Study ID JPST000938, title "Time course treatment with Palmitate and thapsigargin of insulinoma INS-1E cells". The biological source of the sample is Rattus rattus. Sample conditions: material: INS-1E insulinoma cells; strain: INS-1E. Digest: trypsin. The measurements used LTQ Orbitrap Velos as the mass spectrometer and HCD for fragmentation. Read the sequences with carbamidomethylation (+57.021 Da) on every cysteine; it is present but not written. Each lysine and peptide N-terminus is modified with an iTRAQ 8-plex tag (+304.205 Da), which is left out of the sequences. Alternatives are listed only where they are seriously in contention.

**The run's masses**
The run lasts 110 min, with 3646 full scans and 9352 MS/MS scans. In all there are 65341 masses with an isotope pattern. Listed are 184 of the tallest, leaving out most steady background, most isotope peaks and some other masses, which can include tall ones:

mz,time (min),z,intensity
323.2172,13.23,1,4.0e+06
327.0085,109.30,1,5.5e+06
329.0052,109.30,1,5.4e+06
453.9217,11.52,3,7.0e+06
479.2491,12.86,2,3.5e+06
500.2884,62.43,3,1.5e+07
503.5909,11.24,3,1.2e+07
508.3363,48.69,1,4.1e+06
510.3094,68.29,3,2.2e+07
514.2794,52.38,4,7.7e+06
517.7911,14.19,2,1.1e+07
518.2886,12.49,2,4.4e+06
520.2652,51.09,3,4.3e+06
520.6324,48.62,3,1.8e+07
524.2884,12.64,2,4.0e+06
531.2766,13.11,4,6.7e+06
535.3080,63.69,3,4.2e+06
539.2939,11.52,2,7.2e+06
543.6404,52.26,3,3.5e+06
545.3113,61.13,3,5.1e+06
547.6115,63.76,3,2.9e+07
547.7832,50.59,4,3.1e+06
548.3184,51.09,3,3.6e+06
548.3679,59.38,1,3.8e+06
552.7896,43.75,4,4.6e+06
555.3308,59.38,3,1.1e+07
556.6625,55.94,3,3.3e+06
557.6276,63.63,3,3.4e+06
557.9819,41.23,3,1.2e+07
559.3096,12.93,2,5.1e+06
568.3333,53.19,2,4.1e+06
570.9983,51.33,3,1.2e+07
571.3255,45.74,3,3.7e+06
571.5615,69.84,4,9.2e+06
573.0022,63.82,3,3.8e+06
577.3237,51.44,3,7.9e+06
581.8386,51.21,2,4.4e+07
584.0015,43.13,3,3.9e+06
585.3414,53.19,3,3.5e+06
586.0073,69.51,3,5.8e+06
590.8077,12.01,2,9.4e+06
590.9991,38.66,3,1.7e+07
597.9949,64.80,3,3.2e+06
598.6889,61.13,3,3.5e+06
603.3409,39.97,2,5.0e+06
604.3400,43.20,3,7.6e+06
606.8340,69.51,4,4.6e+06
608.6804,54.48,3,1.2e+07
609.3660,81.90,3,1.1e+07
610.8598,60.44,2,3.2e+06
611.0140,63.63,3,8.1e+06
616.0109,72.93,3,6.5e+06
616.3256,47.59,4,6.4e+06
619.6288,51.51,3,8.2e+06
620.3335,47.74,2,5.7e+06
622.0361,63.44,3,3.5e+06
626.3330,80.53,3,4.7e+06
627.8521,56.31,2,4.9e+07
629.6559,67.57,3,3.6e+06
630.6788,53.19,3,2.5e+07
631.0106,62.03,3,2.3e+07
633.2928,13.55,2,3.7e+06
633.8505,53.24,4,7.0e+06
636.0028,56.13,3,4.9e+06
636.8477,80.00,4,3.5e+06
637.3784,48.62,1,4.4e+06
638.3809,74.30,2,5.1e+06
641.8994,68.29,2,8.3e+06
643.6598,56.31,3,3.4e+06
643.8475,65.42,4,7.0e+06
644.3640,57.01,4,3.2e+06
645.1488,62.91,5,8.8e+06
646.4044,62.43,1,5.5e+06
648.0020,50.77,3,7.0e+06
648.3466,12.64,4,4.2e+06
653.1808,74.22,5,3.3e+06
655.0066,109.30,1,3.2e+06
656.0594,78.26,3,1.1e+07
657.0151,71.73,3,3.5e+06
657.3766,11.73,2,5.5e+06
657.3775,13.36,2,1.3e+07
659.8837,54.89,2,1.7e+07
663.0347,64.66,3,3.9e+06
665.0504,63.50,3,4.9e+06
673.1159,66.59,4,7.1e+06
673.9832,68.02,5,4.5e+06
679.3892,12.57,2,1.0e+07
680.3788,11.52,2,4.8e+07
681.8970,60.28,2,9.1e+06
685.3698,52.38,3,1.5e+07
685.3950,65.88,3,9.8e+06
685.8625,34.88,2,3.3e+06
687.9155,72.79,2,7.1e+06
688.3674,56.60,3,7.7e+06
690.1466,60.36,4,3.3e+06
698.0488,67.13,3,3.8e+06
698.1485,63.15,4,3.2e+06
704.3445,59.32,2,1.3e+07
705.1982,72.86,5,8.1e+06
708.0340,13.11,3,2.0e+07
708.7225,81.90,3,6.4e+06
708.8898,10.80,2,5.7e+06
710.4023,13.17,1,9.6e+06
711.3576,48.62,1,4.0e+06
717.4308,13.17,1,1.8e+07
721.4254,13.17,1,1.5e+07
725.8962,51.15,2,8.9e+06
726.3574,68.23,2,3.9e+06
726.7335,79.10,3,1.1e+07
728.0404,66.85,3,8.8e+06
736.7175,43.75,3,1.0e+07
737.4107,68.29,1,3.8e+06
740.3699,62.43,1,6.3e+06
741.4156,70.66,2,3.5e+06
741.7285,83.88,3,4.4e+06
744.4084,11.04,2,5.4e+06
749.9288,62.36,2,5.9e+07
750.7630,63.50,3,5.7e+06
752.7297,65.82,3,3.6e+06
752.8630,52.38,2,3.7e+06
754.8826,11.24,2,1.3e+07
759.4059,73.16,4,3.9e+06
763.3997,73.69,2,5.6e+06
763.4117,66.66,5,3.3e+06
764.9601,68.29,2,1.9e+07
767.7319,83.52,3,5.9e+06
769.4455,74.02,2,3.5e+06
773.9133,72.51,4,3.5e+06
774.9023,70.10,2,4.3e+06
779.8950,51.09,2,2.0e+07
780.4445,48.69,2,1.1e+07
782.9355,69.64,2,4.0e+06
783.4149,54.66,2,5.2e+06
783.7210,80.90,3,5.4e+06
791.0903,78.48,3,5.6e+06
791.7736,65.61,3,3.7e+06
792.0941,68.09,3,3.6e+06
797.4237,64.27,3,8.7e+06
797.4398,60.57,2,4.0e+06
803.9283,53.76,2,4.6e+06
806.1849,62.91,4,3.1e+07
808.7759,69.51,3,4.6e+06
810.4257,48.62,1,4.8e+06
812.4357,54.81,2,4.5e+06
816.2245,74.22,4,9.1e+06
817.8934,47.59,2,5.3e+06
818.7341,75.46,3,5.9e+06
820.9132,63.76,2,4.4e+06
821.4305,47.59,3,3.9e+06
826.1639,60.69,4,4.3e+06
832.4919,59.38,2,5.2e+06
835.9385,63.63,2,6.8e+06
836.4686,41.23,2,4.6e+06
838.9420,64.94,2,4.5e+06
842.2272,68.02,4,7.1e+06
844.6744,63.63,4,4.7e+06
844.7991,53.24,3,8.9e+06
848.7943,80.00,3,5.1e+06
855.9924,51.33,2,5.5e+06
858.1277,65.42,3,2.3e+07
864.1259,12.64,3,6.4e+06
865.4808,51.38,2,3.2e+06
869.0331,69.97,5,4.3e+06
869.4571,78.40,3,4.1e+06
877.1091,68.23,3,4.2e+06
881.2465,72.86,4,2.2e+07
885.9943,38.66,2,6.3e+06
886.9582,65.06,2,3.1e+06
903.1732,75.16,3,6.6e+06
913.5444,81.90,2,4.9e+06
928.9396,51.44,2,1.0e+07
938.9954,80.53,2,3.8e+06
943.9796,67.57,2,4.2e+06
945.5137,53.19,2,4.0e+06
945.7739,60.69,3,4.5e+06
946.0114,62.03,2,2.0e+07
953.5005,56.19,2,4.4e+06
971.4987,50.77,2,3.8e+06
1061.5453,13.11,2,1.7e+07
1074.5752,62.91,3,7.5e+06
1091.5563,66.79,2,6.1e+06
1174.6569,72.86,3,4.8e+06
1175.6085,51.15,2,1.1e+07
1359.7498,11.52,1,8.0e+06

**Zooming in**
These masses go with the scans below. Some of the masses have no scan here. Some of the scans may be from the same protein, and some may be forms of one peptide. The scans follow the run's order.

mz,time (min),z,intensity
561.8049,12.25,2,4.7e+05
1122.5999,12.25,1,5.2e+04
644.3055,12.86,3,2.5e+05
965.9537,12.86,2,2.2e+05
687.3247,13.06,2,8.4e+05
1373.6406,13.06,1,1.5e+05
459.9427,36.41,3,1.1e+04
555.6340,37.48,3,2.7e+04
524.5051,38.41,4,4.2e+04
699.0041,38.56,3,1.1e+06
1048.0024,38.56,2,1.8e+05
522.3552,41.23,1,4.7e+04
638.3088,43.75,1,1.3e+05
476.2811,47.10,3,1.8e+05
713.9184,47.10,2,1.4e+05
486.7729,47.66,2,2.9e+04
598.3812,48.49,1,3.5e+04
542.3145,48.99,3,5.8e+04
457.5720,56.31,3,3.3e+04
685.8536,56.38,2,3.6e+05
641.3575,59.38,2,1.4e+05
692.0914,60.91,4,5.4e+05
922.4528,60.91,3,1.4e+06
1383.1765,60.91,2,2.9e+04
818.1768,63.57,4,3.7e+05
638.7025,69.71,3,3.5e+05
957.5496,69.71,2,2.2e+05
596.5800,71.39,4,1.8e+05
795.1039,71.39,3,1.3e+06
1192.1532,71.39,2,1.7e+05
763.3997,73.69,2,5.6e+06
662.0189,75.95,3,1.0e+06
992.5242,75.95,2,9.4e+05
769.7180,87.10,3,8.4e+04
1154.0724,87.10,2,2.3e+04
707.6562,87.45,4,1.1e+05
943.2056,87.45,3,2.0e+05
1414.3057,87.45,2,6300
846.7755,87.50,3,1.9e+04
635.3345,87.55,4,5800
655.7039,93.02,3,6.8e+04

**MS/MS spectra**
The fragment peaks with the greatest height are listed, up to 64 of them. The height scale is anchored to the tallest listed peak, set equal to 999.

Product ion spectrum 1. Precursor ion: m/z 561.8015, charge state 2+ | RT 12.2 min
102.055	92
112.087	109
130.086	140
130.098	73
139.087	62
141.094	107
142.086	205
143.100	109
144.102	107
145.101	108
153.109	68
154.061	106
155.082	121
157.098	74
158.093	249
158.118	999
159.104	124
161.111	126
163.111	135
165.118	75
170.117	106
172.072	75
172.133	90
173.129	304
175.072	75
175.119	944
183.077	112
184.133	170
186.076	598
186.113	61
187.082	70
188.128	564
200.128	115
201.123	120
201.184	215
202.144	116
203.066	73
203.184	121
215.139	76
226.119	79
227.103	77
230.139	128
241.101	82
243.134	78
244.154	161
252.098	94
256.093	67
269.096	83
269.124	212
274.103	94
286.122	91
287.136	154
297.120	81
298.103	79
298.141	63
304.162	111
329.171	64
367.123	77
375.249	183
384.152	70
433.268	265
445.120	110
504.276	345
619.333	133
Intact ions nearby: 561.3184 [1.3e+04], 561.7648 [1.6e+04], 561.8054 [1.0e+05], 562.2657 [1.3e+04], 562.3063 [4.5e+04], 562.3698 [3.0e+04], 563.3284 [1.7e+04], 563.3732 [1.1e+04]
Call: QADSLER
Estimated probability: 90%
Other contenders: none close
Source protein: Rab GTPase-binding effector protein 1 (Rabep1, O35550, Rattus norvegicus)
Peak annotations: imm E (102.06), imm R-NH3 (112.09), y1-NH3 (158.09), y1 (175.12), internal ADS-H2O (256.09), internal ADS (274.10), y2-NH3 (287.14), y2 (304.16), b1 (433.27), y4 (504.28), b3 (619.33)

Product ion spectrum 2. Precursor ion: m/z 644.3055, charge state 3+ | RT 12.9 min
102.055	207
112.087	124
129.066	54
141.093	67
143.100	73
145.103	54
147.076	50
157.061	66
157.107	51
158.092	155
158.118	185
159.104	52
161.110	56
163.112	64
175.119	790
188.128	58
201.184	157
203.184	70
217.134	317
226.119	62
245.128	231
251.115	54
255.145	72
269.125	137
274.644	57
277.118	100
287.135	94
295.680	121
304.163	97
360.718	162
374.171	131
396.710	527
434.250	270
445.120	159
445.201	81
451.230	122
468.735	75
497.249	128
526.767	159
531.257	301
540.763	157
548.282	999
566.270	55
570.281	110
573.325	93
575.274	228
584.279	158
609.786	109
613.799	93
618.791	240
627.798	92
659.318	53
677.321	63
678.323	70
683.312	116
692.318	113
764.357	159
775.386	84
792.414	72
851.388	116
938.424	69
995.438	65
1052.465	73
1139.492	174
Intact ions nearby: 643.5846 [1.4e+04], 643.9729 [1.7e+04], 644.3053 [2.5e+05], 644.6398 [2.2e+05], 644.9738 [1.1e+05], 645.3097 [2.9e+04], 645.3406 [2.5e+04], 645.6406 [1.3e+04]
Call: ERSDSGGSSSEPFER
Estimated probability: 99%
Other contenders: none close
Source protein: Protein PRRC2A (Prrc2a, Q6MG48, Rattus norvegicus)
Peak annotations: imm E (102.06), imm R-NH3 (112.09), y1-H2O (157.11), y1-NH3 (158.09), y1 (175.12), internal PF-CO (217.13), y3++ (226.12), internal PF (245.13), y4++ (274.64), internal FE (277.12), y2-NH3 (287.14), b2++ (295.68), y2 (304.16), y6-NH3++ (374.17), b4++ (396.71), b1 (434.25), y3 (451.23), b6++ (468.74), b7++ (497.25), y4-NH3 (531.26), b8++ (540.76), y4 (548.28), b2-NH3 (573.33), b9-H2O++ (575.27), b9++ (584.28), b10-H2O++ (618.79), b10++ (627.80), y5-H2O (659.32), y5 (677.32), b11-H2O++ (683.31), b11++ (692.32), y6 (764.36), b4-NH3 (775.39), b4 (792.41), y7 (851.39), y8 (938.42), y9 (995.44), y10 (1052.47), y11 (1139.49)

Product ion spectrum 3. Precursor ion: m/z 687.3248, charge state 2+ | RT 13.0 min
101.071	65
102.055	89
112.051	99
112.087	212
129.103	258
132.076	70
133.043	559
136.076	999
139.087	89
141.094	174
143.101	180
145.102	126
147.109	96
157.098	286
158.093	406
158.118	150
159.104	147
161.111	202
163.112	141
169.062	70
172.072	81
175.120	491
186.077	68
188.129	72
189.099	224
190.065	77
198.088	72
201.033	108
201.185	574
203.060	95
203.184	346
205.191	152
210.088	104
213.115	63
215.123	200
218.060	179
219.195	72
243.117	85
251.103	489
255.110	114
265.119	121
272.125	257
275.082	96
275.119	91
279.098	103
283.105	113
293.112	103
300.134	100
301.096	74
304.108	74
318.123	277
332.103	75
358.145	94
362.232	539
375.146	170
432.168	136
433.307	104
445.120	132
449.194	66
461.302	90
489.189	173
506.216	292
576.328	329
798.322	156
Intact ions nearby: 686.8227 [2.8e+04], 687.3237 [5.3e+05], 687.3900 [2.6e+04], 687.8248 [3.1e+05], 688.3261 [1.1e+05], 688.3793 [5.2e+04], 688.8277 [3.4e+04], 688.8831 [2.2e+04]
Call: GVDYEGGGCR
Estimated probability: 99%
Other contenders: none close
Source protein: Multifunctional procollagen lysine hydroxylase and glycosyltransferase LH3 (Plod3, Q5U367, Rattus norvegicus)
Peak annotations: imm E (102.06), imm R-NH3 (112.09), imm C(cam) (133.04), imm Y (136.08), y1-NH3 (158.09), internal GGG (172.07), y1 (175.12), internal GGC (275.08), internal GGGC (332.10), b1 (362.23), y3-NH3 (375.15), y4-NH3 (432.17), a2 (433.31), y4 (449.19), b2 (461.30), y5-NH3 (489.19), y5 (506.22), b3 (576.33), y7 (798.32)

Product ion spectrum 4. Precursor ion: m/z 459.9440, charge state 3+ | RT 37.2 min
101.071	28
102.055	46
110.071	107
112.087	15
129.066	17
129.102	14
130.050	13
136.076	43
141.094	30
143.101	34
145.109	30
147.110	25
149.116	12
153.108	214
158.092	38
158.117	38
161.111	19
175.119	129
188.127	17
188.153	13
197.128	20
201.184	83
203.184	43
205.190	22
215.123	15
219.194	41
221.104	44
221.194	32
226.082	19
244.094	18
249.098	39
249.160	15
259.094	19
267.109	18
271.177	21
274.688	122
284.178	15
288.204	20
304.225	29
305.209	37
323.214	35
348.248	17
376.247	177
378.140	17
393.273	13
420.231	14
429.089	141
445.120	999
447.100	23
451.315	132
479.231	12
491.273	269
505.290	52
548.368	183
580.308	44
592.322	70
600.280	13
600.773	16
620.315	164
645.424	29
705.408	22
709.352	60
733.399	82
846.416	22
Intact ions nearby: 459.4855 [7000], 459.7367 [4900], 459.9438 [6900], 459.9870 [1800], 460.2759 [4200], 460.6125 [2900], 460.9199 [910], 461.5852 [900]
Call: ADELPPK
Estimated probability: 99%
Other contenders: none close
Source protein: Protein PRRC2A (Prrc2a, Q6MG48, Rattus norvegicus)
Peak annotations: imm E (102.06), y2++ (274.69), tag ion (305.21), y3++ (323.21), b1 (376.25), y1 (451.32), b2 (491.27), y2 (548.37), a3 (592.32), b3 (620.32), y3 (645.42), a4 (705.41), b4 (733.40)

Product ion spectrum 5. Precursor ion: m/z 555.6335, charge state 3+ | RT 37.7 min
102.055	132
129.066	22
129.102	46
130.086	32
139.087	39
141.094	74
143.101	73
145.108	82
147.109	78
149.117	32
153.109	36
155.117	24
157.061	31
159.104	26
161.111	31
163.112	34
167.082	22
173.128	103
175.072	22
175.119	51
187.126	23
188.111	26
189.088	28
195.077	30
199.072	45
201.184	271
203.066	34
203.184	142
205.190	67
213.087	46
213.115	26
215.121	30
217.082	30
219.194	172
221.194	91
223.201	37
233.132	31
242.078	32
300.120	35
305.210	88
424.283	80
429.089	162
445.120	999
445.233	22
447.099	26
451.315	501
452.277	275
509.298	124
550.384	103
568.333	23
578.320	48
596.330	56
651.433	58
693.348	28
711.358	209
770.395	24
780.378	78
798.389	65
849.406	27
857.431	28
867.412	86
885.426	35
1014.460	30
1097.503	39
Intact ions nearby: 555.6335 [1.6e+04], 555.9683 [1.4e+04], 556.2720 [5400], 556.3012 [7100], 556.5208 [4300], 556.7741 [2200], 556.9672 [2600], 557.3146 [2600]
Call: FGSDSSETVK
Estimated probability: 99%
Other contenders: none close
Source protein: Probable ATP-dependent RNA helicase DDX52 (Ddx52, Q99PT0, Rattus norvegicus)
Peak annotations: imm E (102.06), tag ion (305.21), a1 (424.28), y1 (451.32), b1 (452.28), b2 (509.30), y2 (550.38), a3 (568.33), b3-H2O (578.32), b3 (596.33), y3 (651.43), b4-H2O (693.35), b4 (711.36), a5 (770.40), b5-H2O (780.38), b5 (798.39), a6 (857.43), b6-H2O (867.41), b6 (885.43), b7 (1014.46), b8-H2O (1097.50)

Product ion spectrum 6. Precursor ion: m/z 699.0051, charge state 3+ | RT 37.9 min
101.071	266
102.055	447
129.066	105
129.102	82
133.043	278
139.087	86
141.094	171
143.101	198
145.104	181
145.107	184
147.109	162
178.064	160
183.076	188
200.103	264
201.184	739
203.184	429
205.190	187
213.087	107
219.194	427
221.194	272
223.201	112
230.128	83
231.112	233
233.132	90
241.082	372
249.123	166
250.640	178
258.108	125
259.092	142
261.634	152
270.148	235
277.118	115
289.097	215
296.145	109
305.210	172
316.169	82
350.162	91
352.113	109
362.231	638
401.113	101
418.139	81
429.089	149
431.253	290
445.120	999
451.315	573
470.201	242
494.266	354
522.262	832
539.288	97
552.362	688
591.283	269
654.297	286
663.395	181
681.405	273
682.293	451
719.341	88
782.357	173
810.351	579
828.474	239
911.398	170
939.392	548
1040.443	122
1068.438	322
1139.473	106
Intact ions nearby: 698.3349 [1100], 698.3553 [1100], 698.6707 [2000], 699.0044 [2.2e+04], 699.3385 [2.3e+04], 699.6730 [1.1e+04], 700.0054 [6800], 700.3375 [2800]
Call: GCCQEEAQFETK
Estimated probability: 99%
Other contenders: none close
Source protein: Selenoprotein F (Selenof, Q923V8, Rattus norvegicus)
Peak annotations: imm Q (101.07), imm E (102.06), imm C(cam) (133.04), tag ion (305.21), b1 (362.23), internal CQE (418.14), y1 (451.32), a2 (494.27), b2 (522.26), y2 (552.36), a3 (654.30), y3-H2O (663.40), y3 (681.41), b3 (682.29), a4 (782.36), b4 (810.35), y4 (828.47), a5 (911.40), b5 (939.39), a6 (1040.44), b6 (1068.44), b7 (1139.47)

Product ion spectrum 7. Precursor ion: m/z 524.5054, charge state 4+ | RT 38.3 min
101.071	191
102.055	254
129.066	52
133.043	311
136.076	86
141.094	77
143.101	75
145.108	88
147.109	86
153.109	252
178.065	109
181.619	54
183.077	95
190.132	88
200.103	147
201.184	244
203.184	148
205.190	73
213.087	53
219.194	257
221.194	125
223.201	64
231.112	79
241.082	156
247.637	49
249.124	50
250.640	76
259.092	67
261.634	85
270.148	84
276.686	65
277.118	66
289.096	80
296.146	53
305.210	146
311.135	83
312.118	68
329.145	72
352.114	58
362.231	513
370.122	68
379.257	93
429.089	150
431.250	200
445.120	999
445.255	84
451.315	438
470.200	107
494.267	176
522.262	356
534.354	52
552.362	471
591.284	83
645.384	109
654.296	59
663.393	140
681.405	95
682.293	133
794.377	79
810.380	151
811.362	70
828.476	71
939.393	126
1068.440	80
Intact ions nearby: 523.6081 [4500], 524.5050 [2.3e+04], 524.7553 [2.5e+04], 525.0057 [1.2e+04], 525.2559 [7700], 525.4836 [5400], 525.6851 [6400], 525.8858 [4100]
Same neutral mass as scan 6, at another charge and at about the same time. Shared peaks include that scan's b2, b3, b5, b6, y1, y2, y3 and y4.
Call: GCCQEEAQFETK
Estimated probability: 99%
Other contenders: none close
Source protein: Selenoprotein F (Selenof, Q923V8, Rattus norvegicus)
Peak annotations: imm Q (101.07), imm E (102.06), imm C(cam) (133.04), y2++ (276.69), tag ion (305.21), internal EAQ-H2O (311.14), internal EAQ (329.15), b1 (362.23), y1 (451.32), a2 (494.27), b2 (522.26), y2-H2O (534.35), y2 (552.36), a3 (654.30), y3-H2O (663.39), y3 (681.41), b3 (682.29), y4 (828.48), b5 (939.39), b6 (1068.44)

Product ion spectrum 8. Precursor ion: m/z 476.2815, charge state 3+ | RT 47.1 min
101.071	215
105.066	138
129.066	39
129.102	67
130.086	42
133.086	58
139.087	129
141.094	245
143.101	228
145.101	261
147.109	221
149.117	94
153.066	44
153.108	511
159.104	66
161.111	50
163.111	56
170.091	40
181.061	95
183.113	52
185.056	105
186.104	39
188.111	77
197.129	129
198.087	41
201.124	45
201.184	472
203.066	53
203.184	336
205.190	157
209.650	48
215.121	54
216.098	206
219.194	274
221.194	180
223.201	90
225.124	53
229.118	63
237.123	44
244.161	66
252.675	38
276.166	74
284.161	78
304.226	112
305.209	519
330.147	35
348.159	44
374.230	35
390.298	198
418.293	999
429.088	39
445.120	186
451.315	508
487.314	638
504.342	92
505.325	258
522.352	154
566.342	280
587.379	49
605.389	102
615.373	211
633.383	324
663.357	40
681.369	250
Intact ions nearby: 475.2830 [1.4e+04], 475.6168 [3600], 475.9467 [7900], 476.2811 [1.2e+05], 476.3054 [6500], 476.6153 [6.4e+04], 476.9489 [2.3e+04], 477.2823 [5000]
Call: ISQLDDK
Estimated probability: 99%
Other contenders: none close
Source protein: RNA exonuclease 4 (Rexo4, F7ESM1, Rattus norvegicus)
Peak annotations: imm Q (101.07), tag ion (305.21), a1 (390.30), b1 (418.29), y1 (451.32), b2-H2O (487.31), b2 (505.33), y2 (566.34), a3 (605.39), b3-H2O (615.37), b3 (633.38), y3-H2O (663.36), y3 (681.37)

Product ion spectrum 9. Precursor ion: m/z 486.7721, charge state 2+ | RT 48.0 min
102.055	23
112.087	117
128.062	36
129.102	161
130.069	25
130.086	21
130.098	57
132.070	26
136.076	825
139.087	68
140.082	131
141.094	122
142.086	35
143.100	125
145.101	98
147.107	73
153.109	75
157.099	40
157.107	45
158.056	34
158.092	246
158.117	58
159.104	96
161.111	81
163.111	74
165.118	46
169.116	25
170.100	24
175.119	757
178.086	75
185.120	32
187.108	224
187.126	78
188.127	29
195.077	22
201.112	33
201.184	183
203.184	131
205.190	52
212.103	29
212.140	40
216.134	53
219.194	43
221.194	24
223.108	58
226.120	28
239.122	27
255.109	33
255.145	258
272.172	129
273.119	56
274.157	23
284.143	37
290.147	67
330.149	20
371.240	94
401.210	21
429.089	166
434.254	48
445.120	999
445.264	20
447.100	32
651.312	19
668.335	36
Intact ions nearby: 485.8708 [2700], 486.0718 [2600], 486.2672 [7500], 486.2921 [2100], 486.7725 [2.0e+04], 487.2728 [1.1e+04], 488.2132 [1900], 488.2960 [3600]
Call: unassigned

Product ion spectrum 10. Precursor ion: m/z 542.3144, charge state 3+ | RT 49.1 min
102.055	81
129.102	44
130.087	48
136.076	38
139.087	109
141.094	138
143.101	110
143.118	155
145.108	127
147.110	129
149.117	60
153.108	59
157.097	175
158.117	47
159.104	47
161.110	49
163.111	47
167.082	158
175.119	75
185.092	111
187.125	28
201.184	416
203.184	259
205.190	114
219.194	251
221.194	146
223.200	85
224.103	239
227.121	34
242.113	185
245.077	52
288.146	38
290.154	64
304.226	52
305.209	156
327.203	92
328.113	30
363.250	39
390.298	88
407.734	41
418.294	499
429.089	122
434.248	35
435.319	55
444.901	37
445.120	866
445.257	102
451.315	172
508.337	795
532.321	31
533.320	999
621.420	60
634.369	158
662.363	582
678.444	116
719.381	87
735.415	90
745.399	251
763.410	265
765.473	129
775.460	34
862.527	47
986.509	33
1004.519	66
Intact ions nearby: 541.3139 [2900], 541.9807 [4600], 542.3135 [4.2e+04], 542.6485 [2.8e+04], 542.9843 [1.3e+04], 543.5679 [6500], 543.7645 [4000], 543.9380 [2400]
Call: LDETPSGIGK
Estimated probability: 99%
Other contenders: none close
Source protein: Chromobox 8 (Cbx8, A6HL67, Rattus norvegicus)
Peak annotations: imm E (102.06), internal PS-CO (157.10), internal PS-H2O (167.08), internal PS (185.09), internal PSG-H2O (224.10), internal PSG (242.11), internal DE (245.08), tag ion (305.21), a1 (390.30), b1 (418.29), y1 (451.32), y2 (508.34), b2 (533.32), y3 (621.42), a3 (634.37), b3 (662.36), y4 (678.44), a4 (735.42), b4-H2O (745.40), b4 (763.41), y5 (765.47), y6 (862.53), b7-H2O (986.51), b7 (1004.52)

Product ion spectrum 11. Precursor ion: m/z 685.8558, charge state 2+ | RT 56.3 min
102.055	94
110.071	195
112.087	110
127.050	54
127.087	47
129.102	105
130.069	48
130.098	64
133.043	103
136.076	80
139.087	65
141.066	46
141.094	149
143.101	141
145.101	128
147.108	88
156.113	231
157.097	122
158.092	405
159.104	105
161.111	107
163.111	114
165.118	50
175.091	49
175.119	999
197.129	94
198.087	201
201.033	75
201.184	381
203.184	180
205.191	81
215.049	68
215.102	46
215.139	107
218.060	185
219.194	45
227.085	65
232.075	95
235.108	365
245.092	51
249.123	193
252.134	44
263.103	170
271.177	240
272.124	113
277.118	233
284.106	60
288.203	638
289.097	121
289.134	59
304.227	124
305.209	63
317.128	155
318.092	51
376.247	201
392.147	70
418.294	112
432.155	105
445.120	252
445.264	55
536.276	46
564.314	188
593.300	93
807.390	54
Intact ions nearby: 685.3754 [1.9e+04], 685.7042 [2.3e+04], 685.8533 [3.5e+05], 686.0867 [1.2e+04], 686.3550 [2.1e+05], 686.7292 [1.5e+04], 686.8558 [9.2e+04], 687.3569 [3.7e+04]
Call: ACGVDFEIR
Estimated probability: 99%
Other contenders: none close
Source protein: Beta-arrestin-2 (Arrb2, P29067, Rattus norvegicus)
Peak annotations: imm E (102.06), imm R-NH3 (112.09), imm C(cam) (133.04), y1-NH3 (158.09), y1 (175.12), y2-NH3 (271.18), internal GVD (272.12), y2 (288.20), tag ion (305.21), internal CGV (317.13), b1 (376.25), internal DFE (392.15), internal CGVD (432.16), b2 (536.28), y4 (564.31), b3 (593.30), b5 (807.39)

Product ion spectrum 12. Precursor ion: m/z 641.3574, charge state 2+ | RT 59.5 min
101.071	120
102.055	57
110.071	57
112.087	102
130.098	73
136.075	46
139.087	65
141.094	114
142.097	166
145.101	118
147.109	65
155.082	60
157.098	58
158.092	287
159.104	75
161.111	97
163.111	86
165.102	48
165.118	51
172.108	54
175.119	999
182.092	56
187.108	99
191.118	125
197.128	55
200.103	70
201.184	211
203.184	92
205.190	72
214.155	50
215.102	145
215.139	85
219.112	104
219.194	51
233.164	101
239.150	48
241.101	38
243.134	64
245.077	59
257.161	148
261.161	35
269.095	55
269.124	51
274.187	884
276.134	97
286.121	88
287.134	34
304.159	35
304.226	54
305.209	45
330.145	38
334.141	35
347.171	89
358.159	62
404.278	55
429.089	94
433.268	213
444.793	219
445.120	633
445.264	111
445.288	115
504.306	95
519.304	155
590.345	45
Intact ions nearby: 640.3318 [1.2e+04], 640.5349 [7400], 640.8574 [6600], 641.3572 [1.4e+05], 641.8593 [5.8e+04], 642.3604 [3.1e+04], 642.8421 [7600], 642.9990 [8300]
Call: QAFLEDVR
Estimated probability: 98%
Other contenders: none close
Source protein: 6-phosphogluconate dehydrogenase, decarboxylating (Pgd, P85968, Rattus norvegicus)
Peak annotations: imm Q (101.07), imm E (102.06), imm R-NH3 (112.09), y1-NH3 (158.09), y1 (175.12), y2-NH3 (257.16), y2 (274.19), tag ion (305.21), internal LED (358.16), b1 (433.27), b2 (504.31)

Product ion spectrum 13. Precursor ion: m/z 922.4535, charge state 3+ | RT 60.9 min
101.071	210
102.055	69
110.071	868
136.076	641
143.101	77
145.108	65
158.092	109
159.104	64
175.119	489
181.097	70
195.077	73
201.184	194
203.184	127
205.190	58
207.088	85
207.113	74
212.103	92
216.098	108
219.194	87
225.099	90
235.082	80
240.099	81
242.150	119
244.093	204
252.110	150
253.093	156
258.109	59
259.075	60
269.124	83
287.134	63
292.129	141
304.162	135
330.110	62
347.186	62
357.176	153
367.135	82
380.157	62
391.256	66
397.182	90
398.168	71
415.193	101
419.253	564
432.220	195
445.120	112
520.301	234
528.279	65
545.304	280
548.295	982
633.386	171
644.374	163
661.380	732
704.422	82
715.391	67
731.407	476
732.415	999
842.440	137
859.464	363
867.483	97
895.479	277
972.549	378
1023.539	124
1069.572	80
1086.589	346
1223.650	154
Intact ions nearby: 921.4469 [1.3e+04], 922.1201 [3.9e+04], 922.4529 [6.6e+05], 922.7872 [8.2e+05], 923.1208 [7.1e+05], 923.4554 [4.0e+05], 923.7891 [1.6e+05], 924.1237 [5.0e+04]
Call: NELAYQM(ox)EQDHNLQSVLQER
Estimated probability: 99%
Other contenders: none close
Source protein: ATP-dependent RNA helicase A (Dhx9, A0A8I6ABZ7, Rattus norvegicus)
Peak annotations: imm Q (101.07), imm E (102.06), imm H (110.07), imm Y (136.08), y1-NH3 (158.09), y1 (175.12), internal QS (216.10), internal DH-CO (225.10), internal EQ-H2O (240.10), internal LQ (242.15), internal QD (244.09), internal HN (252.11), internal DH (253.09), internal EQ (258.11), y2-NH3 (287.13), internal YQ (292.13), y2 (304.16), internal DHN (367.14), a1 (391.26), y3-NH3 (415.19), b1 (419.25), y3 (432.22), a2 (520.30), y4-NH3 (528.28), y4 (545.30), b2 (548.30), a3 (633.39), y5 (644.37), b3 (661.38), a4 (704.42), b4-NH3 (715.39), y6 (731.41), b4 (732.42), y7-NH3 (842.44), y7 (859.46), a5 (867.48), b5 (895.48), y8 (972.55), b6 (1023.54), y9-NH3 (1069.57), y9 (1086.59), y10 (1223.65)

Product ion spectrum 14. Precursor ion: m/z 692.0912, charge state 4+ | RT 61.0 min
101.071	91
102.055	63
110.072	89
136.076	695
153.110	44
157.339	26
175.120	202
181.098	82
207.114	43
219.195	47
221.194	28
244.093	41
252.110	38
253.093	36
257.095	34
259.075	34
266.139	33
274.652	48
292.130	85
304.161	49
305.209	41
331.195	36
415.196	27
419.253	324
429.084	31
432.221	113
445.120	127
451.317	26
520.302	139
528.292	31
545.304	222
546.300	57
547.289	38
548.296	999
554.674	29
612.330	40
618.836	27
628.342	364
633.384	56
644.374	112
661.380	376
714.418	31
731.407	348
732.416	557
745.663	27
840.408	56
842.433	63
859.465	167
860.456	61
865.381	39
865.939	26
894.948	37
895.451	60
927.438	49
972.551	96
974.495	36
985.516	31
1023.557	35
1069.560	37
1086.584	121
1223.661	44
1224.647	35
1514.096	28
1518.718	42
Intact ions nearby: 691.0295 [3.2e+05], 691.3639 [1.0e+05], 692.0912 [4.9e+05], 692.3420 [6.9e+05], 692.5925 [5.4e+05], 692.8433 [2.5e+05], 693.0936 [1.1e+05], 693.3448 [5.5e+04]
The same neutral mass as scan 13, at another charge and at about the same time. Recurring here: that scan's y3, y4, y5, y6, y7, y8, y9 and y10.
Call: NELAYQM(ox)EQDHNLQSVLQER
Estimated probability: 99%
Other contenders: none close
Source protein: ATP-dependent RNA helicase A (Dhx9, A0A8I6ABZ7, Rattus norvegicus)
Peak annotations: imm Q (101.07), imm E (102.06), imm H (110.07), imm Y (136.08), y1 (175.12), internal QD (244.09), internal HN (252.11), internal DH (253.09), internal YQ (292.13), y2 (304.16), tag ion (305.21), y3-NH3 (415.20), b1 (419.25), y3 (432.22), a2 (520.30), y4-NH3 (528.29), y4 (545.30), y4 13C (546.30), b2 (548.30), y10++ (612.33), a3 (633.38), y5 (644.37), b3 (661.38), b4-H2O (714.42), y6 (731.41), b4 (732.42), b11++ (840.41), y7-NH3 (842.43), y7 (859.47), y7 13C (860.46), y15-NH3++ (927.44), y8 (972.55), b6 (1023.56), y9-NH3 (1069.56), y9 (1086.58), y10 (1223.66), y10 13C (1224.65)

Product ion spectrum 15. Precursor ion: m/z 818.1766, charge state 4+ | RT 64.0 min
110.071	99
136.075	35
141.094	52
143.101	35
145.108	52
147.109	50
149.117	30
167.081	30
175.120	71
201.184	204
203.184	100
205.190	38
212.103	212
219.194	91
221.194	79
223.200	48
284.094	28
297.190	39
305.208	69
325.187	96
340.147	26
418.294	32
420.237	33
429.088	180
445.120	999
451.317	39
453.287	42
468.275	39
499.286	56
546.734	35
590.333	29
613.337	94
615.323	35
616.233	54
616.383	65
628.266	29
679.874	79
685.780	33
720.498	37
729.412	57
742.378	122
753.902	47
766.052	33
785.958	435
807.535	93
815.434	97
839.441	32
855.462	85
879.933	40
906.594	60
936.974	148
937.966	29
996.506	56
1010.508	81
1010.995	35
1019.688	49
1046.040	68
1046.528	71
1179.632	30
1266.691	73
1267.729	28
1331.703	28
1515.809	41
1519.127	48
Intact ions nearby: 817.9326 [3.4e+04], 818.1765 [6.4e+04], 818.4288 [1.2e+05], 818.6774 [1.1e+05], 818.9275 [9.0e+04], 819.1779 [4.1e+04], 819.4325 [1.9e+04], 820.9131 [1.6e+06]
Call: unknown

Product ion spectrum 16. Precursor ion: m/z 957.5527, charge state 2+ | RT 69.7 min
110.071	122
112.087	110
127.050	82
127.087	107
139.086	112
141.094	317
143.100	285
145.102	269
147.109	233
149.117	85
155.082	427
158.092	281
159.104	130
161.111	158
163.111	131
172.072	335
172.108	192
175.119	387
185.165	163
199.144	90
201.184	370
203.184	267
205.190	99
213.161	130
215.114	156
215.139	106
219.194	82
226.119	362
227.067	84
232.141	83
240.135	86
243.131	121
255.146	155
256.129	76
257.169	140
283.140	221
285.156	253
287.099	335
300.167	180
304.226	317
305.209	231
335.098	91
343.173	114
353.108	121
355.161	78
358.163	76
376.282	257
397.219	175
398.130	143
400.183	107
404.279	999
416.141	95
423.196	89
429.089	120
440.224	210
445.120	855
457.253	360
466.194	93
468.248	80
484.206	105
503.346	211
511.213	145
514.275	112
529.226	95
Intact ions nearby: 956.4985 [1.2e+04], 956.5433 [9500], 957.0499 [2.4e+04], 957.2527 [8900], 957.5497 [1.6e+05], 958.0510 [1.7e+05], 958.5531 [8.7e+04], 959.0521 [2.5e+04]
Call: VVLEDGNLLVTPGAGR
Estimated probability: 90%
Other contenders: none close
Source protein: Dihydropyrimidinase-related protein 4 (Dpysl4, Q62951, Rattus norvegicus)
Peak annotations: imm R-NH3 (112.09), y1-NH3 (158.09), y1 (175.12), y2-NH3 (215.11), internal PGA (226.12), y2 (232.14), internal TPG (256.13), internal PGAG (283.14), internal GNL (285.16), internal DGN (287.10), tag ion (305.21), y4-NH3 (343.17), internal LED (358.16), a1 (376.28), internal DGNL (400.18), b1 (404.28), internal EDGN (416.14), y5-NH3 (440.22), y5 (457.25), b2 (503.35)

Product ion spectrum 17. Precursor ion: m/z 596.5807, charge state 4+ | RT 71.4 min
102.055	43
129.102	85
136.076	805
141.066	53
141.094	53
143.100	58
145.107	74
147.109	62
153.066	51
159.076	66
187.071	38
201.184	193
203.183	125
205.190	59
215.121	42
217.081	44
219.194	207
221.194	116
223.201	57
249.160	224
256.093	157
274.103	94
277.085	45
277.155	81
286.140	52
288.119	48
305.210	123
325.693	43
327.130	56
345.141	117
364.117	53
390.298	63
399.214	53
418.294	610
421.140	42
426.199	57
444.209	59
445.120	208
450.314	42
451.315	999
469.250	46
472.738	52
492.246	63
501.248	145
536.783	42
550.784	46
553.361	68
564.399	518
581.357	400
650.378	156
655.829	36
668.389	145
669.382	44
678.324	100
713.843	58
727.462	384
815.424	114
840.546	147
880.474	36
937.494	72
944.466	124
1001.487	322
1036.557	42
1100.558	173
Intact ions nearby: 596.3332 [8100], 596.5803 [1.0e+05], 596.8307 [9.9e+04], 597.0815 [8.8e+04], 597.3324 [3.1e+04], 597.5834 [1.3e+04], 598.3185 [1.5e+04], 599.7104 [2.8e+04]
Call: LYSM(ox)EGVGTDAVIYLK
Estimated probability: 99%
Other contenders: none close
Source protein: Protein-serine/threonine kinase (Pdk3, A6IPZ9, Rattus norvegicus)
Peak annotations: imm E (102.06), imm Y (136.08), internal GT-H2O (141.07), internal GT (159.08), internal EG (187.07), internal TD (217.08), internal IY-CO (249.16), internal GTD-H2O (256.09), internal GTD (274.10), internal M(ox)E (277.09), internal IY (277.16), internal EGV (286.14), internal TDA (288.12), tag ion (305.21), internal GTDA (345.14), internal SM(ox)E (364.12), a1 (390.30), b1 (418.29), internal SM(ox)EG (421.14), y1 (451.32), a2 (553.36), y2 (564.40), b2 (581.36), b3-H2O (650.38), b3 (668.39), b3 13C (669.38), y3 (727.46), b4 (815.42), y4 (840.55), b5-CH4SO (880.47), b6-CH4SO (937.49), b5 (944.47), b6 (1001.49), b7-CH4SO (1036.56), b7 (1100.56)

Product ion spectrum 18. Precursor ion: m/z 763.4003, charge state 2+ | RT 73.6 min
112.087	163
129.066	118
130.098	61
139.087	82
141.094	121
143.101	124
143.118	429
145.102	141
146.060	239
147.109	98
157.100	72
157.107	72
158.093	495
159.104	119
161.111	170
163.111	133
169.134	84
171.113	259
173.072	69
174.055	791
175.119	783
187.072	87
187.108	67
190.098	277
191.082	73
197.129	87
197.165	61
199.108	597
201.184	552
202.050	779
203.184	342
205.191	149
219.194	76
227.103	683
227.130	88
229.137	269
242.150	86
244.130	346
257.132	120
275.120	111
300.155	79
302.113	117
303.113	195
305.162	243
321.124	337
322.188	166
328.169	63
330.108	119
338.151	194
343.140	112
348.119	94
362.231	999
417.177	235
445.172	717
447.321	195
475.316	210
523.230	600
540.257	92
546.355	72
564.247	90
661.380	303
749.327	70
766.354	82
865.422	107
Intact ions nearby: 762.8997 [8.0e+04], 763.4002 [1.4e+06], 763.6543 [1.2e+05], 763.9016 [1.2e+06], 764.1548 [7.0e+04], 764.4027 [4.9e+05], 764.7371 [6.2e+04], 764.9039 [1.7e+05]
Call: unknown

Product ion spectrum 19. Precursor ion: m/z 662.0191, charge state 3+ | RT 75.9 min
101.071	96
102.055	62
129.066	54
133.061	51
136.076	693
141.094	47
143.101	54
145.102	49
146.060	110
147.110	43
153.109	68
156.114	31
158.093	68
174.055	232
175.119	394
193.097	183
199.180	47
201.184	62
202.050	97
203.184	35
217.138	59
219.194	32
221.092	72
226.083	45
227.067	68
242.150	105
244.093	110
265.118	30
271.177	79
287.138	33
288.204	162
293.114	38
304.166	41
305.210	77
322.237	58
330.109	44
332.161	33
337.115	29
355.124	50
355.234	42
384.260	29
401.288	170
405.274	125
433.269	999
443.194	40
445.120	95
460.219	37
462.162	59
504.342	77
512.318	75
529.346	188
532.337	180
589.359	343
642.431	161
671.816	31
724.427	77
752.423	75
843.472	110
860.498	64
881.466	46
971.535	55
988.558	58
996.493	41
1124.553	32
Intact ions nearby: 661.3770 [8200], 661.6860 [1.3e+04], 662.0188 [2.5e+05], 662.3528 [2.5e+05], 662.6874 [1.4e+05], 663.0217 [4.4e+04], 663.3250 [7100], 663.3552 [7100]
Call: QVGYEDQW(diox)LQLLR
Estimated probability: 90%
Other contenders: none close
Source protein: Multifunctional procollagen lysine hydroxylase and glycosyltransferase LH3 (Plod3, Q5U367, Rattus norvegicus)
Peak annotations: imm Q (101.07), imm E (102.06), imm Y (136.08), y1-NH3 (158.09), y1 (175.12), internal GY-CO (193.10), internal GY (221.09), internal LQ (242.15), internal DQ (244.09), internal YE-CO (265.12), y2-NH3 (271.18), y2 (288.20), internal YE (293.11), internal W(diox)L-CO (304.17), tag ion (305.21), internal W(diox)L (332.16), internal LQL (355.23), y3-NH3 (384.26), y3 (401.29), a1 (405.27), b1 (433.27), internal QW(diox)L (460.22), internal DQW(diox) (462.16), a2 (504.34), y4-NH3 (512.32), y4 (529.35), b2 (532.34), b3 (589.36), y5 (642.43), a4 (724.43), b4 (752.42), y6-NH3 (843.47), y6 (860.50), b5 (881.47), y7-NH3 (971.54), y7 (988.56), b6 (996.49), b7 (1124.55)

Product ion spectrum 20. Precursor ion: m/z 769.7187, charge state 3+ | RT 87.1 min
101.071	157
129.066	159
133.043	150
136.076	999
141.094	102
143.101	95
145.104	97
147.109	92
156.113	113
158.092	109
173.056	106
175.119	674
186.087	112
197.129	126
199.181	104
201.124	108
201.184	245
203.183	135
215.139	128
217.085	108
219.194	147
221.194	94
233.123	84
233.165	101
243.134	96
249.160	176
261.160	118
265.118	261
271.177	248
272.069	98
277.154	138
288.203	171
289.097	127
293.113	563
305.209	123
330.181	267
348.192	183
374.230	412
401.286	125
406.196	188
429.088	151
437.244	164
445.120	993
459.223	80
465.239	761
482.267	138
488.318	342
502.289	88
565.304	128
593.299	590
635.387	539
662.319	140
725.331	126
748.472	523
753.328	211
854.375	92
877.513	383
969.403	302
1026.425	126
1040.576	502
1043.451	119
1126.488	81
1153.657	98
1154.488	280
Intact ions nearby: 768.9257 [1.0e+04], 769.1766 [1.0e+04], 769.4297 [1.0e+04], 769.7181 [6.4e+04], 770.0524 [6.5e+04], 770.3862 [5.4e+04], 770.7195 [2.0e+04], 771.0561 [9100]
Call: CQCTDGQIYEIFSLIR
Estimated probability: 99%
Other contenders: none close
Source protein: Dihydropyrimidinase-related protein 4 (Dpysl4, Q62951, Rattus norvegicus)
Peak annotations: imm Q (101.07), imm C(cam) (133.04), imm Y (136.08), y1-NH3 (158.09), internal DG (173.06), y1 (175.12), internal GQ (186.09), internal SL (201.12), internal EI-CO (215.14), internal TD (217.09), internal IF-CO (233.17), internal EI (243.13), internal IY-CO (249.16), internal IF (261.16), internal YE-CO (265.12), y2-NH3 (271.18), internal IY (277.15), y2 (288.20), internal QC (289.10), internal YE (293.11), tag ion (305.21), internal IFS-H2O (330.18), internal IFS (348.19), y3 (401.29), internal IYE (406.20), a1 (437.24), b1 (465.24), y4 (488.32), a2 (565.30), b2 (593.30), y5 (635.39), a3 (725.33), y6 (748.47), b3 (753.33), b4 (854.38), y7 (877.51), b5 (969.40), b6 (1026.43), y8 (1040.58), a7 (1126.49), y9 (1153.66), b7 (1154.49)

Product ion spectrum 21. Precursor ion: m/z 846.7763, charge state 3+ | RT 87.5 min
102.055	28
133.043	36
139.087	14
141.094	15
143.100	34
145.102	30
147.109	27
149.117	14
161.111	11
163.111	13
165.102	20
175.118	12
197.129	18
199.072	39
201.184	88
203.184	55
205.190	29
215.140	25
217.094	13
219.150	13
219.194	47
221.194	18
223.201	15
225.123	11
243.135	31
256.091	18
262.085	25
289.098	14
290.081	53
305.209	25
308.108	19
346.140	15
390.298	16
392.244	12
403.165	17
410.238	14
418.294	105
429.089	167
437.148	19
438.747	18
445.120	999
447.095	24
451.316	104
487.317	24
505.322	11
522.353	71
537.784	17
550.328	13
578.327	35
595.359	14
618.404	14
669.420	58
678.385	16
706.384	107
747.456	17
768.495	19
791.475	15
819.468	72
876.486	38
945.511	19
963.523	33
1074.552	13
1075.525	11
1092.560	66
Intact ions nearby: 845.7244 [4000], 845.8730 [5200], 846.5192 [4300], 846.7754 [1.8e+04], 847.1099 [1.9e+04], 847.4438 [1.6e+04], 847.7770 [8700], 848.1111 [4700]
Call: LCQLGSEFCELEVFAK
Estimated probability: 99%
Other contenders: none close
Source protein: Amyloid protein-binding protein 2 (Appbp2, A5HK05, Rattus norvegicus)
Peak annotations: imm E (102.06), imm C(cam) (133.04), tag ion (305.21), a1 (390.30), internal CEL (403.17), b1 (418.29), internal EFC (437.15), y1 (451.32), y2-NH3 (505.32), y2 (522.35), a2 (550.33), b2 (578.33), y3 (669.42), a3 (678.39), b3 (706.38), y4 (768.50), a4 (791.48), b4 (819.47), b5 (876.49), b6-H2O (945.51), b6 (963.52), b7-H2O (1074.55), b7-NH3 (1075.53), b7 (1092.56)

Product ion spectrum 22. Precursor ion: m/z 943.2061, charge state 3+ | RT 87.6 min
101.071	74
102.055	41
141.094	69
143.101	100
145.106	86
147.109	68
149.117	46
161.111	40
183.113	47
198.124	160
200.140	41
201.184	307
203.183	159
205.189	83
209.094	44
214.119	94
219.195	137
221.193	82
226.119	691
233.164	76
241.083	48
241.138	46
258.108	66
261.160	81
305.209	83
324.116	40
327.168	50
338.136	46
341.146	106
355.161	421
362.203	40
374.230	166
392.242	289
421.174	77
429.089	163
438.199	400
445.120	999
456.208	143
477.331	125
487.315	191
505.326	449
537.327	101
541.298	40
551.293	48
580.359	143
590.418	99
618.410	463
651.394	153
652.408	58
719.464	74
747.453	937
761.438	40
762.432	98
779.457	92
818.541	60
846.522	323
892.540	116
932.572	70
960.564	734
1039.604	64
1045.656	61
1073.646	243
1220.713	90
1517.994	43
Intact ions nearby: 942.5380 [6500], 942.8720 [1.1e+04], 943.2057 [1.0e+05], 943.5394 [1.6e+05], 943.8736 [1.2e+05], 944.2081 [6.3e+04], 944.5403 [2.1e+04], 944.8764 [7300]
Call: SLLEVNLFPQETLFLQAKE
Estimated probability: 99%
Other contenders: none close
Source protein: FAS-associated factor 1 (Faf1, A6JYZ8, Rattus norvegicus)
Peak annotations: imm Q (101.07), imm E (102.06), internal PQ-CO (198.12), internal VN (214.12), internal PQ (226.12), internal LF-CO (233.16), internal QE (258.11), internal LF (261.16), tag ion (305.21), internal PQE (355.16), internal TLF (362.20), b1 (392.24), internal PQET (456.21), a2 (477.33), b2-H2O (487.32), b2 (505.33), y2 (580.36), a3 (590.42), b3 (618.41), y3 (651.39), y3 13C (652.41), a4 (719.46), b4 (747.45), y4-H2O (761.44), y4-NH3 (762.43), y4 (779.46), b5 (846.52), y5 (892.54), a6 (932.57), b6 (960.56), y6 (1039.60), a7 (1045.66), b7 (1073.65), b8 (1220.71)

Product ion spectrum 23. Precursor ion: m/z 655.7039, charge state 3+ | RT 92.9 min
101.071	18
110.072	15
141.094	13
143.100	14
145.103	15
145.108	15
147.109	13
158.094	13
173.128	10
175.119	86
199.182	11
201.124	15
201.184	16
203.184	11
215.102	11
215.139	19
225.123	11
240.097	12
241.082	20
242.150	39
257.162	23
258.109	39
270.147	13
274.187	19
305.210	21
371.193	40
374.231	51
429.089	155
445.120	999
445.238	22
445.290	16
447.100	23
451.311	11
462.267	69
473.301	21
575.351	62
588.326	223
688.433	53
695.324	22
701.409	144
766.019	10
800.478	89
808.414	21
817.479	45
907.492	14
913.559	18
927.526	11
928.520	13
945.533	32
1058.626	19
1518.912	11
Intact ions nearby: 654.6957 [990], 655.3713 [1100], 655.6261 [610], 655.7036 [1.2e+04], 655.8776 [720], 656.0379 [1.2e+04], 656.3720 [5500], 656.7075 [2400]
Call: no peptide assigned

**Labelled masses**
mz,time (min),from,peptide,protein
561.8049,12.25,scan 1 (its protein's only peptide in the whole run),QADSLER,Rabep1 (rests on one peptide)
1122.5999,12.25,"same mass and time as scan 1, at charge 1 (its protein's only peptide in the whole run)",QADSLER,Rabep1 (rests on one peptide)
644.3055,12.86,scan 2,ERSDSGGSSSEPFER,Prrc2a
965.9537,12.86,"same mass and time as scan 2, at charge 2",ERSDSGGSSSEPFER,Prrc2a
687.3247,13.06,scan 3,GVDYEGGGCR,Plod3
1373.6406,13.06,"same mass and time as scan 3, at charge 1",GVDYEGGGCR,Plod3
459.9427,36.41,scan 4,ADELPPK,Prrc2a
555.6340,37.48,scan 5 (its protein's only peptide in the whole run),FGSDSSETVK,Ddx52 (rests on one peptide)
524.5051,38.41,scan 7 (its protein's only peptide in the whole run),GCCQEEAQFETK,Selenof (rests on one peptide)
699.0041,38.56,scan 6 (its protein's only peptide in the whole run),GCCQEEAQFETK,Selenof (rests on one peptide)
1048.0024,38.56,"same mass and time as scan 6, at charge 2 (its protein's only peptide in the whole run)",GCCQEEAQFETK,Selenof (rests on one peptide)
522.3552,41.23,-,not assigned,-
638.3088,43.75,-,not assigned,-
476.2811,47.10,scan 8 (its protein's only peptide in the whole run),ISQLDDK,Rexo4 (rests on one peptide)
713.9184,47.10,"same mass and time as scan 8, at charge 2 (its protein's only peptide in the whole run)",ISQLDDK,Rexo4 (rests on one peptide)
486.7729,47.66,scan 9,not assigned,-
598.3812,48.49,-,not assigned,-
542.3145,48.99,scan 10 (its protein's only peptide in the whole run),LDETPSGIGK,Cbx8 (rests on one peptide)
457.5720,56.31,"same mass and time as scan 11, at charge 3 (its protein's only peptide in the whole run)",ACGVDFEIR,Arrb2 (rests on one peptide)
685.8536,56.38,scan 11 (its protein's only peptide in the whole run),ACGVDFEIR,Arrb2 (rests on one peptide)
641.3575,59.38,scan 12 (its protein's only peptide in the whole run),QAFLEDVR,Pgd (rests on one peptide)
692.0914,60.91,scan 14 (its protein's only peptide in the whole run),NELAYQM(ox)EQDHNLQSVLQER,Dhx9 (rests on one peptide)
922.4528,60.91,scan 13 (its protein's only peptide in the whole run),NELAYQM(ox)EQDHNLQSVLQER,Dhx9 (rests on one peptide)
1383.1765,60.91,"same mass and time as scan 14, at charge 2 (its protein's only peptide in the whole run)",NELAYQM(ox)EQDHNLQSVLQER,Dhx9 (rests on one peptide)
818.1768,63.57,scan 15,not assigned,-
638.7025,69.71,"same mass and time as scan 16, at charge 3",VVLEDGNLLVTPGAGR,Dpysl4
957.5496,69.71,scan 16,VVLEDGNLLVTPGAGR,Dpysl4
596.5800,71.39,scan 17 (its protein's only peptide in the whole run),LYSM(ox)EGVGTDAVIYLK,Pdk3 (rests on one peptide)
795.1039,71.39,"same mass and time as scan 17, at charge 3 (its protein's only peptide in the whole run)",LYSM(ox)EGVGTDAVIYLK,Pdk3 (rests on one peptide)
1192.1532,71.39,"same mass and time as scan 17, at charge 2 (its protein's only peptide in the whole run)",LYSM(ox)EGVGTDAVIYLK,Pdk3 (rests on one peptide)
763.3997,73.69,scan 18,not assigned,-
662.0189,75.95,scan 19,QVGYEDQW(diox)LQLLR,Plod3
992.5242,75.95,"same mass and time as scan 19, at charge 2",QVGYEDQW(diox)LQLLR,Plod3
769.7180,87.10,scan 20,CQCTDGQIYEIFSLIR,Dpysl4
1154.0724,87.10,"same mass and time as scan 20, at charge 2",CQCTDGQIYEIFSLIR,Dpysl4
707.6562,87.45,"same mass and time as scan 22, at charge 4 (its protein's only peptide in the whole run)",SLLEVNLFPQETLFLQAKE,Faf1 (rests on one peptide)
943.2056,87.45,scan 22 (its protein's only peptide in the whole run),SLLEVNLFPQETLFLQAKE,Faf1 (rests on one peptide)
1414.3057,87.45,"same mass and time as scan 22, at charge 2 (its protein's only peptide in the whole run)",SLLEVNLFPQETLFLQAKE,Faf1 (rests on one peptide)
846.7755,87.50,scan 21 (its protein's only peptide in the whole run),LCQLGSEFCELEVFAK,Appbp2 (rests on one peptide)
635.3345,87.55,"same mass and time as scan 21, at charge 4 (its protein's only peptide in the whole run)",LCQLGSEFCELEVFAK,Appbp2 (rests on one peptide)
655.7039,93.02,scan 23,not assigned,-

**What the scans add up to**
- Scans 2 and 4: 2 peptides of Protein PRRC2A (Prrc2a, Q6MG48, Rattus norvegicus). These scans cover residues 758-772 and 965-971 of its 2161 residues.
- Scans 3 and 19: 2 peptides of Multifunctional procollagen lysine hydroxylase and glycosyltransferase LH3 (Plod3, Q5U367, Rattus norvegicus). These scans cover residues 619-631 and 686-695 of its 741 residues.
- Scans 16 and 20: 2 peptides of Dihydropyrimidinase-related protein 4 (Dpysl4, Q62951, Rattus norvegicus). These scans cover residues 166-181 and 444-459 of its 564 residues.